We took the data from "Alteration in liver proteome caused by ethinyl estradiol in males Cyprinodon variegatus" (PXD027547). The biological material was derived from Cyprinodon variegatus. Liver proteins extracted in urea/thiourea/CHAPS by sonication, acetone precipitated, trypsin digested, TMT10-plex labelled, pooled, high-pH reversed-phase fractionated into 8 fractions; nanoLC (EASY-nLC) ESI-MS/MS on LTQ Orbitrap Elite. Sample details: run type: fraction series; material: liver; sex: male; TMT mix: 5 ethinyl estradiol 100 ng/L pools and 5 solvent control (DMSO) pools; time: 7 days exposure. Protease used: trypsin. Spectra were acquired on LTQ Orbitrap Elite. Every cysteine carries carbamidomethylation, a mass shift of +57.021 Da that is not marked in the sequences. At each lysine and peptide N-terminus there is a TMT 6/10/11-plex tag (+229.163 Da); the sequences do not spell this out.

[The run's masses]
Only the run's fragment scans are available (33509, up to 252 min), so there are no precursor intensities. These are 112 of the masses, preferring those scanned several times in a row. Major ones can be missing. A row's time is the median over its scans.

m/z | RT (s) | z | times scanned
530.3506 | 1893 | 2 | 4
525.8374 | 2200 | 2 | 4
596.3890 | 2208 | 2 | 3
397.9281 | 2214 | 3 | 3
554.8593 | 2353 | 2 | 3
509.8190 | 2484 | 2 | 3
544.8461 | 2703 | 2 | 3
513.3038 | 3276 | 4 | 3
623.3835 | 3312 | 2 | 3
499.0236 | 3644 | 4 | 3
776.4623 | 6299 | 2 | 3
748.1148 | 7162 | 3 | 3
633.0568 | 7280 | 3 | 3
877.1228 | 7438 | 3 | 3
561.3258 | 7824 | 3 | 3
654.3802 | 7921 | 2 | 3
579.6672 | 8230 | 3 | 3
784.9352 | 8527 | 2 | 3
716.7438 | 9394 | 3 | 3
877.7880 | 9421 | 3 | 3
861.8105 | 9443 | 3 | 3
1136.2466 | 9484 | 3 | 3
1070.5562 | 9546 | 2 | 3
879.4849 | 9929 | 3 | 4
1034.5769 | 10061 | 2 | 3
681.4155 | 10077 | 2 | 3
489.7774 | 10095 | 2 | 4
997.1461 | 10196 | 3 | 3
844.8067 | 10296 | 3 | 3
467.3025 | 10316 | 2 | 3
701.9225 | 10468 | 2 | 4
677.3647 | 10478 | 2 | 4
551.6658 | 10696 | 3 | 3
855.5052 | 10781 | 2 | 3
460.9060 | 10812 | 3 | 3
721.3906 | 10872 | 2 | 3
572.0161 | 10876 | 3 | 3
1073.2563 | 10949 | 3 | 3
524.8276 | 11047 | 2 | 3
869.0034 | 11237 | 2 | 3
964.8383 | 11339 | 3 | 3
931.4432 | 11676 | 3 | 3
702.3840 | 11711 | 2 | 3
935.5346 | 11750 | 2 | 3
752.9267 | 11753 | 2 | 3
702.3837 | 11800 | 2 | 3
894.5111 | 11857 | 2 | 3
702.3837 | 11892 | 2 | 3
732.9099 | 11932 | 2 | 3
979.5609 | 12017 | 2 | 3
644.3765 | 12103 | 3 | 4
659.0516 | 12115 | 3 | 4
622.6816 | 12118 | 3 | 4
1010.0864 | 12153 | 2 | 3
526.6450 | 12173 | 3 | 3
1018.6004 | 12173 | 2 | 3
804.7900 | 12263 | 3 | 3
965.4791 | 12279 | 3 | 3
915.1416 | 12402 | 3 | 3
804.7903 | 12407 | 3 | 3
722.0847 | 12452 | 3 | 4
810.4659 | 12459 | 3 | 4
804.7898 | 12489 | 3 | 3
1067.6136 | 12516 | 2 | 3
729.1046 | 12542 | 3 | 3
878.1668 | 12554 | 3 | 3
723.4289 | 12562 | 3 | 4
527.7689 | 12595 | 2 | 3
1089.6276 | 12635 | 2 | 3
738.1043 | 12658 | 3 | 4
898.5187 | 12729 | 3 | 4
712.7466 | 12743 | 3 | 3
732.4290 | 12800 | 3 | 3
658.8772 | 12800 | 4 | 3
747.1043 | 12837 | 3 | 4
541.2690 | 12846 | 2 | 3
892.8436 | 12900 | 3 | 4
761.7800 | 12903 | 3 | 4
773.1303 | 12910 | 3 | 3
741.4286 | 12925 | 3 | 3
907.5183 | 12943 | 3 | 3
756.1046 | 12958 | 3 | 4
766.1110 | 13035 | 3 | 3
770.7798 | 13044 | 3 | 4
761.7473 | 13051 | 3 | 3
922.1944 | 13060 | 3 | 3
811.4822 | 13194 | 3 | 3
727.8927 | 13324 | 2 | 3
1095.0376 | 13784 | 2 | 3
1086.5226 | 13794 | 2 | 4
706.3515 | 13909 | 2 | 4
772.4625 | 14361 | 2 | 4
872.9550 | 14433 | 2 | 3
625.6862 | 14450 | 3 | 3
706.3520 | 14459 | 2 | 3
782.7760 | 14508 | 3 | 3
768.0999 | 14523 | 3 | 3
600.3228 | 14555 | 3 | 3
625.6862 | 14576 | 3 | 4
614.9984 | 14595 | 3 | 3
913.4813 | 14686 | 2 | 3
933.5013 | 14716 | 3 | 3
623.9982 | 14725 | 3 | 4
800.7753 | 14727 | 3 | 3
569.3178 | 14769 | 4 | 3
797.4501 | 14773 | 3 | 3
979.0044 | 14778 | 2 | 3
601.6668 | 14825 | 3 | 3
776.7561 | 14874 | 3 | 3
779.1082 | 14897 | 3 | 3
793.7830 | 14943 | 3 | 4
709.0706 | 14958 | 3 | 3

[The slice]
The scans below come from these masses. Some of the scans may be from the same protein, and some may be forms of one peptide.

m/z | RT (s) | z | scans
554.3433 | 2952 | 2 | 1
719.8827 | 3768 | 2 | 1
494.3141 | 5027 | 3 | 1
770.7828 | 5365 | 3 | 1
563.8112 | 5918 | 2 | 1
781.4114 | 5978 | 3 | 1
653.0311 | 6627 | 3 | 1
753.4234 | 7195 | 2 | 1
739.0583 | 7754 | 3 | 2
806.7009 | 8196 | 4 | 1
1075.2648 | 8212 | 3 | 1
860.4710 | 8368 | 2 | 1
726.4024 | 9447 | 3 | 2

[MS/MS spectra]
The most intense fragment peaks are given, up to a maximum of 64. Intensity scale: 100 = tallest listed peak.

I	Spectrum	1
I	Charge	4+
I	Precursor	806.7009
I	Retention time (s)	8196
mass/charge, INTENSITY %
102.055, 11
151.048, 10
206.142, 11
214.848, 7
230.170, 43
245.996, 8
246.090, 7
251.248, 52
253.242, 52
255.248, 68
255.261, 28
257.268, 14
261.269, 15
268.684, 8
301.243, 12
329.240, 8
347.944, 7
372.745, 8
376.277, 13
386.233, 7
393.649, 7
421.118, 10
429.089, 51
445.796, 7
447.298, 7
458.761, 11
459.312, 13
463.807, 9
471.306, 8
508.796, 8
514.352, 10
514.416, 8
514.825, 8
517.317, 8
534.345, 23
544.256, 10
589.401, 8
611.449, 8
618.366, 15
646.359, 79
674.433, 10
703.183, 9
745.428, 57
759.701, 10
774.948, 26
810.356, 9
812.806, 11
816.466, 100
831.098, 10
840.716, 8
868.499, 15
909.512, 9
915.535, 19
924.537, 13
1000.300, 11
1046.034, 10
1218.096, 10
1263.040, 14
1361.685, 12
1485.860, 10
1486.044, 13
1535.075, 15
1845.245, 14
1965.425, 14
Peptide call: VSTEVAVTNMDLSVVDKDQSIGTK
ID confidence: fairly high
Next best: none found
Source protein: Dolichyl-diphosphooligosaccharide--protein glycosyltransferase subunit 2 (A0A3Q2C847)
Explained peaks:
816.466	b6
646.359	b4
745.428	b5
230.170	tag ion
774.948	y10++
534.345	y3
915.535	b7
618.366	a4
376.277	y1
459.312	y2-H2O
924.537	y13++
301.243	a1
102.055	imm(E)
517.317	b3
329.240	b1

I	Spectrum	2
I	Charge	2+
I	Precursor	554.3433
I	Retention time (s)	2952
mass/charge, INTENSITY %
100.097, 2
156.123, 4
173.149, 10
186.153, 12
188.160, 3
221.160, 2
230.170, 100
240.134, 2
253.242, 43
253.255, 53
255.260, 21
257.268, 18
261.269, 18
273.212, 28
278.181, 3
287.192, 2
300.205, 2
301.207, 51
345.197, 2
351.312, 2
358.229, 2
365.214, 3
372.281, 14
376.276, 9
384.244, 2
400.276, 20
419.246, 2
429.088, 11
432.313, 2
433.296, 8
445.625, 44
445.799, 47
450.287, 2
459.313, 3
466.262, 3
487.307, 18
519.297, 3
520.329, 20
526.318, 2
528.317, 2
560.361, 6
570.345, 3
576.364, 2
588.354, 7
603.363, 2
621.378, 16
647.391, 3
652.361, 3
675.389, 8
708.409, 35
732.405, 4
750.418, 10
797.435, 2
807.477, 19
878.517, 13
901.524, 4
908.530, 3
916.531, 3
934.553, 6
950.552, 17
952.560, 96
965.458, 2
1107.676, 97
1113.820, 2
Peptide call: GISTSGK
ID confidence: high
Next best: none found
Source protein: Transporter (A0A3Q2D3E6)
Explained peaks:
230.170	tag ion
1107.676	precursor
708.409	y5
400.276	b2
520.329	y3
487.307	b3
621.378	y4
372.281	a2
376.276	y1
675.389	b5
433.296	y2
588.354	b4
560.361	a4
732.405	b6
570.345	b4-H2O
647.391	a5
459.313	a3
603.363	y4-H2O
287.192	b1

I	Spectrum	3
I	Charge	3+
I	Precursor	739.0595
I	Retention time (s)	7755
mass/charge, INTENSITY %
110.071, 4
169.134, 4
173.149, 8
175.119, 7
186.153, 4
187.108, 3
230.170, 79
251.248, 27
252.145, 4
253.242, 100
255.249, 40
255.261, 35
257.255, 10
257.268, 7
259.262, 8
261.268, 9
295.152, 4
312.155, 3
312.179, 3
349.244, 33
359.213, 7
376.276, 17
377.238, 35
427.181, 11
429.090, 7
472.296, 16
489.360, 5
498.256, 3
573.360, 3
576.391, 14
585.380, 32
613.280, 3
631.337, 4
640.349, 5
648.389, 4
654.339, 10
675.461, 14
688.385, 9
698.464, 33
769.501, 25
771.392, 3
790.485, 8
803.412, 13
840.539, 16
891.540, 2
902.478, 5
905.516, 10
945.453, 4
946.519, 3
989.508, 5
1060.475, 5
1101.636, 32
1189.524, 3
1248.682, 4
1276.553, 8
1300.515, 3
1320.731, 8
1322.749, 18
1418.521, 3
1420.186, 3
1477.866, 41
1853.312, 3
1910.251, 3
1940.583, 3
Peptide call: EILLAAVSEDSSMSQIHR
ID confidence: high
Next best: none found
Source protein: Dolichyl-diphosphooligosaccharide--protein glycosyltransferase subunit 2 (A0A3Q2C847)
Explained peaks:
230.170	tag ion
698.464	b4
585.380	b3
769.501	b5
840.539	b6
472.296	b2
1276.553	y11
359.213	b1
175.119	y1
1060.475	y9
640.349	y5
295.152	y2-NH3
945.453	y8
110.071	imm(H)
1189.524	y10
312.179	y2
771.392	y6

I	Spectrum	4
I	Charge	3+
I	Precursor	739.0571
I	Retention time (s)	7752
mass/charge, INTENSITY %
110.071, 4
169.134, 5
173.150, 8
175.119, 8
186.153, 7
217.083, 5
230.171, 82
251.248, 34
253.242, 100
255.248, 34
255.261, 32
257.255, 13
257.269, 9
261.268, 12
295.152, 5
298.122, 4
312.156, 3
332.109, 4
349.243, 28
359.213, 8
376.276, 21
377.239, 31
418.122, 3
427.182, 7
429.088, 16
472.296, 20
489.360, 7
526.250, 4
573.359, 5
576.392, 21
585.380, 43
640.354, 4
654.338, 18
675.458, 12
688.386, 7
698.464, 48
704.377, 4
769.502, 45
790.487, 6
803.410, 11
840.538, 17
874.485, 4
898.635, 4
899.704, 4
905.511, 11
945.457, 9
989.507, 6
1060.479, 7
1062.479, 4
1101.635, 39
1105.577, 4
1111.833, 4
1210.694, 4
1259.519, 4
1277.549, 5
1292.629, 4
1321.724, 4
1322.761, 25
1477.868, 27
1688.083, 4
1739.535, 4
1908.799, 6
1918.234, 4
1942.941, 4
Same precursor as scan 3 and at about the same time. The peaks in common include scan 3's b3, b4, b5, b6, y1, y5, y8 and y9.
Peptide call: EILLAAVSEDSSMSQIHR
ID confidence: high
Next best: none found
Source protein: Dolichyl-diphosphooligosaccharide--protein glycosyltransferase subunit 2 (A0A3Q2C847)
Explained peaks:
230.171	tag ion
698.464	b4
769.502	b5
585.380	b3
472.296	b2
840.538	b6
945.457	y8
175.119	y1
359.213	b1
1060.479	y9
295.152	y2-NH3
640.354	y5
110.071	imm(H)
332.109	int. SED

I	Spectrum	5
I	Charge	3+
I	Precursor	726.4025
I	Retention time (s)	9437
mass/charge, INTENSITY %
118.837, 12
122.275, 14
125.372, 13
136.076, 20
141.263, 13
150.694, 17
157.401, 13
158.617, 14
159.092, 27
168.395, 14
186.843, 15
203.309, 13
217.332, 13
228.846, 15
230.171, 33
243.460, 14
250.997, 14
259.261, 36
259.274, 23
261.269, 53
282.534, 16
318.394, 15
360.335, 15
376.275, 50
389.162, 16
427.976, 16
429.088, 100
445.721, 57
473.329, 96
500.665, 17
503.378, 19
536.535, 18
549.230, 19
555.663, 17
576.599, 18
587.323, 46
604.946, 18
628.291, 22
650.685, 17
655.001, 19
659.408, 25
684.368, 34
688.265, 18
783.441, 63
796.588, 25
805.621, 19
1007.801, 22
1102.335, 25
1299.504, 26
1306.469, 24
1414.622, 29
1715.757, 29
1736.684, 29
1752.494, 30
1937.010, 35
Peptide call: LEDPVISEYSGVWPK
ID confidence: fairly high
Next best: none found
Source protein: Vitellogenin 5 (A0A3Q2GA16)
Explained peaks:
473.329	y2
783.441	b5
376.275	y1
587.323	b3
684.368	b4
230.171	tag ion
159.092	imm(W)
659.408	y3
136.076	imm(Y)

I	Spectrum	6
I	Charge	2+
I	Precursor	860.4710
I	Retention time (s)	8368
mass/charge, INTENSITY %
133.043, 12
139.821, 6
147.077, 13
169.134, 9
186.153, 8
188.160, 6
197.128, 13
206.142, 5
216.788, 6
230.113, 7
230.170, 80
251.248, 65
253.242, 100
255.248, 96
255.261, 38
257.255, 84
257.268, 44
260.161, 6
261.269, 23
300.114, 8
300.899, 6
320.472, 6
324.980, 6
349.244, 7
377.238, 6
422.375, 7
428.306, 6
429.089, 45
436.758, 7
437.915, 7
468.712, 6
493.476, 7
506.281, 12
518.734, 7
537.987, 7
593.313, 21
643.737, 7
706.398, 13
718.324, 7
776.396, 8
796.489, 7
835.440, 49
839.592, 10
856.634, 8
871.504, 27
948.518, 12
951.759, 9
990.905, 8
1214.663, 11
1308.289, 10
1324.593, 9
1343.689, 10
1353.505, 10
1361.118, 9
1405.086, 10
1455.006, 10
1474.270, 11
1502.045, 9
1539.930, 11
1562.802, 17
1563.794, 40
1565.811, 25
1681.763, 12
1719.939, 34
Peptide call: FESLELCRPVLQ
ID confidence: fairly high
Next best: none found
Source protein: Clathrin heavy chain (A0A3Q2D728)
Explained peaks:
230.170	tag ion
835.440	b5
1719.939	precursor
593.313	b3
147.077	y1
706.398	b4
133.043	imm(C(cam))
506.281	b2
948.518	b6
1214.663	y10
1343.689	y11
349.244	a1
377.238	b1
260.161	y2

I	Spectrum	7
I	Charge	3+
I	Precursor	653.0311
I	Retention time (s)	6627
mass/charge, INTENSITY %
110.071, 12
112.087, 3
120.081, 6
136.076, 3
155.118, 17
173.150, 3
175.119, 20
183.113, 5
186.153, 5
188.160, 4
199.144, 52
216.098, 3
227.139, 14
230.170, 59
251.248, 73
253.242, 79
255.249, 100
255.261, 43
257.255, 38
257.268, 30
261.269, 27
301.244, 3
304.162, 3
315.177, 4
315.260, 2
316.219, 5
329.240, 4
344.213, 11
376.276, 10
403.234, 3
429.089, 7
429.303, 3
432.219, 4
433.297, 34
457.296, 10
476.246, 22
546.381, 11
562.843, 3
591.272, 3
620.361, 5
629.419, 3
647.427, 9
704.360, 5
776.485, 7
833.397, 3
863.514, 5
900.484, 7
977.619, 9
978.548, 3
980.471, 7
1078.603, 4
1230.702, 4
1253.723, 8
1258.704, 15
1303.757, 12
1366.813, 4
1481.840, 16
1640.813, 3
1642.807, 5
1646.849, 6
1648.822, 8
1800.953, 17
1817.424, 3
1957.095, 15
Peptide call: NLYKFELDTAER
ID confidence: high
Next best: none found
Source protein: Dolichyl-diphosphooligosaccharide--protein glycosyltransferase subunit 2 (A0A3Q2C847)
Explained peaks:
230.170	tag ion
476.246	y4
175.119	y1
1481.840	b8
344.213	b1
457.296	b2
977.619	b4
1253.723	b6
980.471	y8
120.081	imm(F)
704.360	y6
620.361	b3
316.219	a1
1366.813	b7
136.076	imm(Y)
112.087	imm(R-NH3)
833.397	y7
591.272	y5
304.162	y2
429.303	a2
562.843	b5++

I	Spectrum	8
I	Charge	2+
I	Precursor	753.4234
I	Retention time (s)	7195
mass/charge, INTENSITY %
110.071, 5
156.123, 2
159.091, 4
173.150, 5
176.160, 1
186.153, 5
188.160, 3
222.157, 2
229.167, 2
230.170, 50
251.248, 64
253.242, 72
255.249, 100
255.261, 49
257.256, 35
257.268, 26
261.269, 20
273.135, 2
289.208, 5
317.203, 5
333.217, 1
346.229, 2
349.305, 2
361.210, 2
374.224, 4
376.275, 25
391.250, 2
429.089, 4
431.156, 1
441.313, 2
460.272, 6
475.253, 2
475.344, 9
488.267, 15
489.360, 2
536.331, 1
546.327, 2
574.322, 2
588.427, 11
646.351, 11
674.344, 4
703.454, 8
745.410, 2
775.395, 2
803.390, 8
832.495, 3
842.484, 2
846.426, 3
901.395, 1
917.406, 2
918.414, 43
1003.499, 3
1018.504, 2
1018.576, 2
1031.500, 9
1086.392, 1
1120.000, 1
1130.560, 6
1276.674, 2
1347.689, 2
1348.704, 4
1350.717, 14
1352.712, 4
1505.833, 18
Peptide call: SGNWEDLVK
ID confidence: high
Next best: none found
Source protein: Clathrin heavy chain (A0A3Q2D728)
Explained peaks:
230.170	tag ion
918.414	b6
376.275	y1
1505.833	precursor
488.267	b3
588.427	y3
646.351	a4
1031.500	b7
475.344	y2
703.454	y4
803.390	b5
460.272	a3
1130.560	b8
289.208	a1
317.203	b1
159.091	imm(W)
674.344	b4
374.224	b2
832.495	y5
1003.499	a7
775.395	a5
346.229	a2
1018.576	y6
901.395	b6-NH3
431.156	int. WED

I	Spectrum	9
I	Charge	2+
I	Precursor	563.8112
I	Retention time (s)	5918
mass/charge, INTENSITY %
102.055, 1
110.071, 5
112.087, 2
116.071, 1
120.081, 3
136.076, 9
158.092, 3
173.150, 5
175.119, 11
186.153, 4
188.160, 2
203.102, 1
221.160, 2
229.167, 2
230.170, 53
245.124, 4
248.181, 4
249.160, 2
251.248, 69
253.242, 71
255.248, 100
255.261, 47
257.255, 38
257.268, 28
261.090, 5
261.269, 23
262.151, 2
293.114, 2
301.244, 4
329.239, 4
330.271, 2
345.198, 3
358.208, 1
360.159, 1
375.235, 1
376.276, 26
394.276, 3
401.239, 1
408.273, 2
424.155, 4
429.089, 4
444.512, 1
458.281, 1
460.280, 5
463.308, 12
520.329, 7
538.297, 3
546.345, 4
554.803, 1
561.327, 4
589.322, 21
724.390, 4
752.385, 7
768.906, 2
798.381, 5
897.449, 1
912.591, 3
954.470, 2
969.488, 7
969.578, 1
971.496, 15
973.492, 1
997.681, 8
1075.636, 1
Peptide call: VMEYISR
ID confidence: fairly high
Next best: none found
Source protein: Clathrin heavy chain (A0A3Q2D728)
Explained peaks:
230.170	tag ion
589.322	b3
175.119	y1
136.076	imm(Y)
752.385	b4
460.280	b2
798.381	y6
724.390	a4
561.327	a3
245.124	y2-NH3
329.239	b1
301.244	a1
158.092	y1-NH3
538.297	y4
262.151	y2
112.087	imm(R-NH3)
102.055	imm(E)
358.208	y3-NH3
375.235	y3
554.803	precursor-H2O++

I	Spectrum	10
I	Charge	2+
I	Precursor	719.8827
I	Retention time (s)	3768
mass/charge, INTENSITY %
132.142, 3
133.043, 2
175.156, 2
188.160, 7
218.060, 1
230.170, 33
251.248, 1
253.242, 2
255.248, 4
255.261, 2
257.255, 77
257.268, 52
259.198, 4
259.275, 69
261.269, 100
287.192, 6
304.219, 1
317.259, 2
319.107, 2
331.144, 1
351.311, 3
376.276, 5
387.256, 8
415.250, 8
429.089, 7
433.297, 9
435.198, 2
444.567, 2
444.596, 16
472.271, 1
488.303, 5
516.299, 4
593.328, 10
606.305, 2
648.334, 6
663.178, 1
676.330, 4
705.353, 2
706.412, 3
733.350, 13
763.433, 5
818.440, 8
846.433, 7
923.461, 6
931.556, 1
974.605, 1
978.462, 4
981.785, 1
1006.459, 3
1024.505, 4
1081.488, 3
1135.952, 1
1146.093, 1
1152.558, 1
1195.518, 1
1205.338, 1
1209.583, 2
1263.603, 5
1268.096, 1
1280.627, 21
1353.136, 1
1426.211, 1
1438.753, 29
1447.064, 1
Peptide call: GQTCGLCGK
ID confidence: high
Next best: none found
Source protein: Vitellogenin 5 (A0A3Q2GA16)
Explained peaks:
230.170	tag ion
1438.753	precursor
733.350	b5
593.328	y3
433.297	y2
415.250	b2
387.256	a2
818.440	a6
846.433	b6
923.461	y6
648.334	a4
287.192	b1
763.433	y5
488.303	a3
376.276	y1
1024.505	y7
516.299	b3
676.330	b4
259.198	a1
1006.459	b7
706.412	y4
705.353	a5
133.043	imm(C(cam))

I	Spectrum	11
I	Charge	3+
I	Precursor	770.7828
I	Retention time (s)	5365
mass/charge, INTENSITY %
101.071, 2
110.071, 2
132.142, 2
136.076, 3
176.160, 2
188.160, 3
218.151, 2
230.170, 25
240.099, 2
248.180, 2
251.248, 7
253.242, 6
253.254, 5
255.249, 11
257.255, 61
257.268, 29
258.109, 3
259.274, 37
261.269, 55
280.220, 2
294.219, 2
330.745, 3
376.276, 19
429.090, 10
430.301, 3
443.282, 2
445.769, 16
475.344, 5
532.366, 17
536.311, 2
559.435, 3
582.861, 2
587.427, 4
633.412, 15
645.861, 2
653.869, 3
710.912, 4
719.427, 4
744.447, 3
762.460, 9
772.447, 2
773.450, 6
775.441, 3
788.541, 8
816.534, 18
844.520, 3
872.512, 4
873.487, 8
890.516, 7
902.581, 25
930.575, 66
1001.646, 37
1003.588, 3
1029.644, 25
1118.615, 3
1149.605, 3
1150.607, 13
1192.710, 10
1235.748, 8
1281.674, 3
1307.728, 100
Peptide call: KTQNVYDLQETGVK
ID confidence: high
Next best: none found
Source protein: Vitellogenin 5 (A0A3Q2GA16)
Explained peaks:
1307.728	b7
930.575	b4
1001.646	a5
230.170	tag ion
1029.644	b5
902.581	a4
376.276	y1
816.534	b3
532.366	y3
633.412	y4
1192.710	b6
762.460	y5
873.487	y6-NH3
788.541	a3
890.516	y6
475.344	y2
710.912	b8++
872.512	y6-H2O
587.427	b1
559.435	a1
136.076	imm(Y)
1003.588	y7
258.109	int. QE
1118.615	y8
744.447	y5-H2O
645.861	b7-NH3++
101.071	imm(Q)
240.099	int. QE-H2O
294.219	b1++

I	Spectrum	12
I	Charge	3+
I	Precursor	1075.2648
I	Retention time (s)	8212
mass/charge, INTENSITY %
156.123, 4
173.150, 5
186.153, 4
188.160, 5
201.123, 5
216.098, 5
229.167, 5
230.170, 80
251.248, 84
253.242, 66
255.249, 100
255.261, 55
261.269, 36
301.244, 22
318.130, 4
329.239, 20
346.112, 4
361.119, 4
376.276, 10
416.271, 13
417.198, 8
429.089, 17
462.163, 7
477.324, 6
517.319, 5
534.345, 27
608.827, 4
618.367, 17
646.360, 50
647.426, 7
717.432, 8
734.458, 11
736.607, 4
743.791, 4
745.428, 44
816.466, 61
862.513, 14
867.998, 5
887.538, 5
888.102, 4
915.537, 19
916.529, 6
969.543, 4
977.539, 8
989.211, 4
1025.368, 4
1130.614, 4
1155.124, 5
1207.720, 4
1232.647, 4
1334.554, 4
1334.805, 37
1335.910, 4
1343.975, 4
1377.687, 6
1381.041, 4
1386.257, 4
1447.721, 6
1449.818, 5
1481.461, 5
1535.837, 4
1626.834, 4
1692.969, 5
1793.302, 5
Same neutral mass as scan 1, at another charge and at about the same time. The peaks in common include that scan's b1, b3, b4, b5, b6, b7, y1 and y3.
Peptide call: VSTEVAVTNMDLSVVDKDQSIGTK
ID confidence: high
Next best: none found
Source protein: Dolichyl-diphosphooligosaccharide--protein glycosyltransferase subunit 2 (A0A3Q2C847)
Explained peaks:
230.170	tag ion
816.466	b6
646.360	b4
745.428	b5
1334.805	y8
534.345	y3
301.244	a1
329.239	b1
915.537	b7
618.367	a4
862.513	y6
416.271	b2
734.458	y5
376.276	y1
417.198	int. STEV
717.432	y5-NH3
977.539	y7
647.426	y4
462.163	int. TNMD
477.324	y2
1449.818	y9
517.319	b3
1155.124	y17++
867.998	y12++
887.538	a7
318.130	int. STE
1130.614	b9
361.119	int. NMD

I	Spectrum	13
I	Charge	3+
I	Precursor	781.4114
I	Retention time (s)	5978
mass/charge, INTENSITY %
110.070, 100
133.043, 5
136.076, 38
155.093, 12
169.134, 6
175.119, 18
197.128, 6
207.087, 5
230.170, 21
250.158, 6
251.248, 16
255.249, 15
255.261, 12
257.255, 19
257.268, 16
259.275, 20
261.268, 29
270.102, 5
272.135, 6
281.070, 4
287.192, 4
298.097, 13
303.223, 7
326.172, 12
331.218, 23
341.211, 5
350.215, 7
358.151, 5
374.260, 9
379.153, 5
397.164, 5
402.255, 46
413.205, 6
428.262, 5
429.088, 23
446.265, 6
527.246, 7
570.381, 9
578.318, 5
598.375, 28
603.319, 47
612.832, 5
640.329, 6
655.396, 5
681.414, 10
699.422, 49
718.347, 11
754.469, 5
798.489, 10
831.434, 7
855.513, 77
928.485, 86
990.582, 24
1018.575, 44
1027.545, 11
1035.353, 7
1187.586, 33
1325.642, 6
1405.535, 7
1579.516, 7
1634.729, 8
Peptide call: TAPVTVGYHCVPLDSNLNR
ID confidence: high
Next best: none found
Source protein: Vitellogenin 5 (A0A3Q2GA16)
Explained peaks:
110.070	imm(H)
928.485	y8
855.513	b7
699.422	b5
603.319	y5
402.255	b2
1018.575	b8
136.076	imm(Y)
1187.586	y10
598.375	b4
990.582	a8
331.218	b1
230.170	tag ion
175.119	y1
298.097	int. HC
326.172	int. PLD
1027.545	y9
718.347	y6
681.414	b5-H2O
798.489	b6
570.381	a4
374.260	a2
831.434	y7
527.246	int. PLDSN
303.223	a1
169.134	int. PV-CO
197.128	int. PV
413.205	int. PLDS
272.135	y2-NH3
640.329	int. PLDSNL
133.043	imm(C(cam))
358.151	int. GYH
397.164	int. HCV
578.318	b9++
270.102	int. HC-CO

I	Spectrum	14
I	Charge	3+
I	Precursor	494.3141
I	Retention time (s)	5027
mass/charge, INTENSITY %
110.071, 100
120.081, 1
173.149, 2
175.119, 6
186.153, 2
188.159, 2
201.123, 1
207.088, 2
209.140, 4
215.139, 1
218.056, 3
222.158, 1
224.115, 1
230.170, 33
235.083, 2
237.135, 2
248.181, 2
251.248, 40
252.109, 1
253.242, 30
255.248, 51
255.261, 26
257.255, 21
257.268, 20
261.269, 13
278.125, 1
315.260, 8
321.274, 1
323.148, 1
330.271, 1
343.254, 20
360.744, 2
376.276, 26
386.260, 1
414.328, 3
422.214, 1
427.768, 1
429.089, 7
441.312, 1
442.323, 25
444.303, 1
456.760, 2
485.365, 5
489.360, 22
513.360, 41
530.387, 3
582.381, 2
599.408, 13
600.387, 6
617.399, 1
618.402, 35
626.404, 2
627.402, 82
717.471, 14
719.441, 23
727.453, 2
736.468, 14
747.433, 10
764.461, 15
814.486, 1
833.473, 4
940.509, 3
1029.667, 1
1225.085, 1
Peptide call: LVANHVELK
ID confidence: high
Next best: none found
Source protein: Dolichyl-diphosphooligosaccharide--protein glycosyltransferase subunit 2 (A0A3Q2C847)
Explained peaks:
110.071	imm(H)
627.402	b4
513.360	b3
618.402	y3
230.170	tag ion
376.276	y1
442.323	b2
489.360	y2
343.254	b1
764.461	b5
717.471	y4
736.468	a5
599.408	a4
747.433	b5-NH3
315.260	a1
600.387	y3-H2O
485.365	a3
209.140	int. HV-CO
414.328	a2
237.135	int. HV
224.115	int. NH-CO
252.109	int. NH
427.768	y5++
323.148	int. ANH
422.214	int. VANH

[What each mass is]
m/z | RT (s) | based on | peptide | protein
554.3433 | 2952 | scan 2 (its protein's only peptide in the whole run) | GISTSGK | Transporter (A0A3Q2D3E6) (rests on one peptide)
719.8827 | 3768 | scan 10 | GQTCGLCGK | Vitellogenin 5 (A0A3Q2GA16)
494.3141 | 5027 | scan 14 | LVANHVELK | Dolichyl-diphosphooligosaccharide--protein glycosyltransferase subunit 2 (A0A3Q2C847)
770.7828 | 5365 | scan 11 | KTQNVYDLQETGVK | Vitellogenin 5 (A0A3Q2GA16)
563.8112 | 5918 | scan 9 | VMEYISR | Clathrin heavy chain (A0A3Q2D728)
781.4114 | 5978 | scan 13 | TAPVTVGYHCVPLDSNLNR | Vitellogenin 5 (A0A3Q2GA16)
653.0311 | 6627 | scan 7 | NLYKFELDTAER | Dolichyl-diphosphooligosaccharide--protein glycosyltransferase subunit 2 (A0A3Q2C847)
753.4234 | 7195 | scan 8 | SGNWEDLVK | Clathrin heavy chain (A0A3Q2D728)
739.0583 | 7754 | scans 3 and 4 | EILLAAVSEDSSMSQIHR | Dolichyl-diphosphooligosaccharide--protein glycosyltransferase subunit 2 (A0A3Q2C847)
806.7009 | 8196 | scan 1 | VSTEVAVTNMDLSVVDKDQSIGTK | Dolichyl-diphosphooligosaccharide--protein glycosyltransferase subunit 2 (A0A3Q2C847)
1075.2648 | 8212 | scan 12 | VSTEVAVTNMDLSVVDKDQSIGTK | Dolichyl-diphosphooligosaccharide--protein glycosyltransferase subunit 2 (A0A3Q2C847)
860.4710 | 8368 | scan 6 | FESLELCRPVLQ | Clathrin heavy chain (A0A3Q2D728)
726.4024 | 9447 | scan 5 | LEDPVISEYSGVWPK | Vitellogenin 5 (A0A3Q2GA16)

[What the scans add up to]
- Scans 1, 3, 4, 7, 12 and 14: 4 peptides of Dolichyl-diphosphooligosaccharide--protein glycosyltransferase subunit 2 (A0A3Q2C847). These scans cover residues 112-129, 360-368, 371-394 and 459-470 of its 633 residues.
- Scans 5, 10, 11 and 13: 4 peptides of Vitellogenin 5 (A0A3Q2GA16). These scans cover residues 65-79, 139-152, 1488-1496 and 1576-1594 of its 1625 residues.
- Scans 6, 8 and 9: 3 peptides of Clathrin heavy chain (A0A3Q2D728). These scans cover residues 431-442, 1041-1047 and 1148-1156 of its 1679 residues.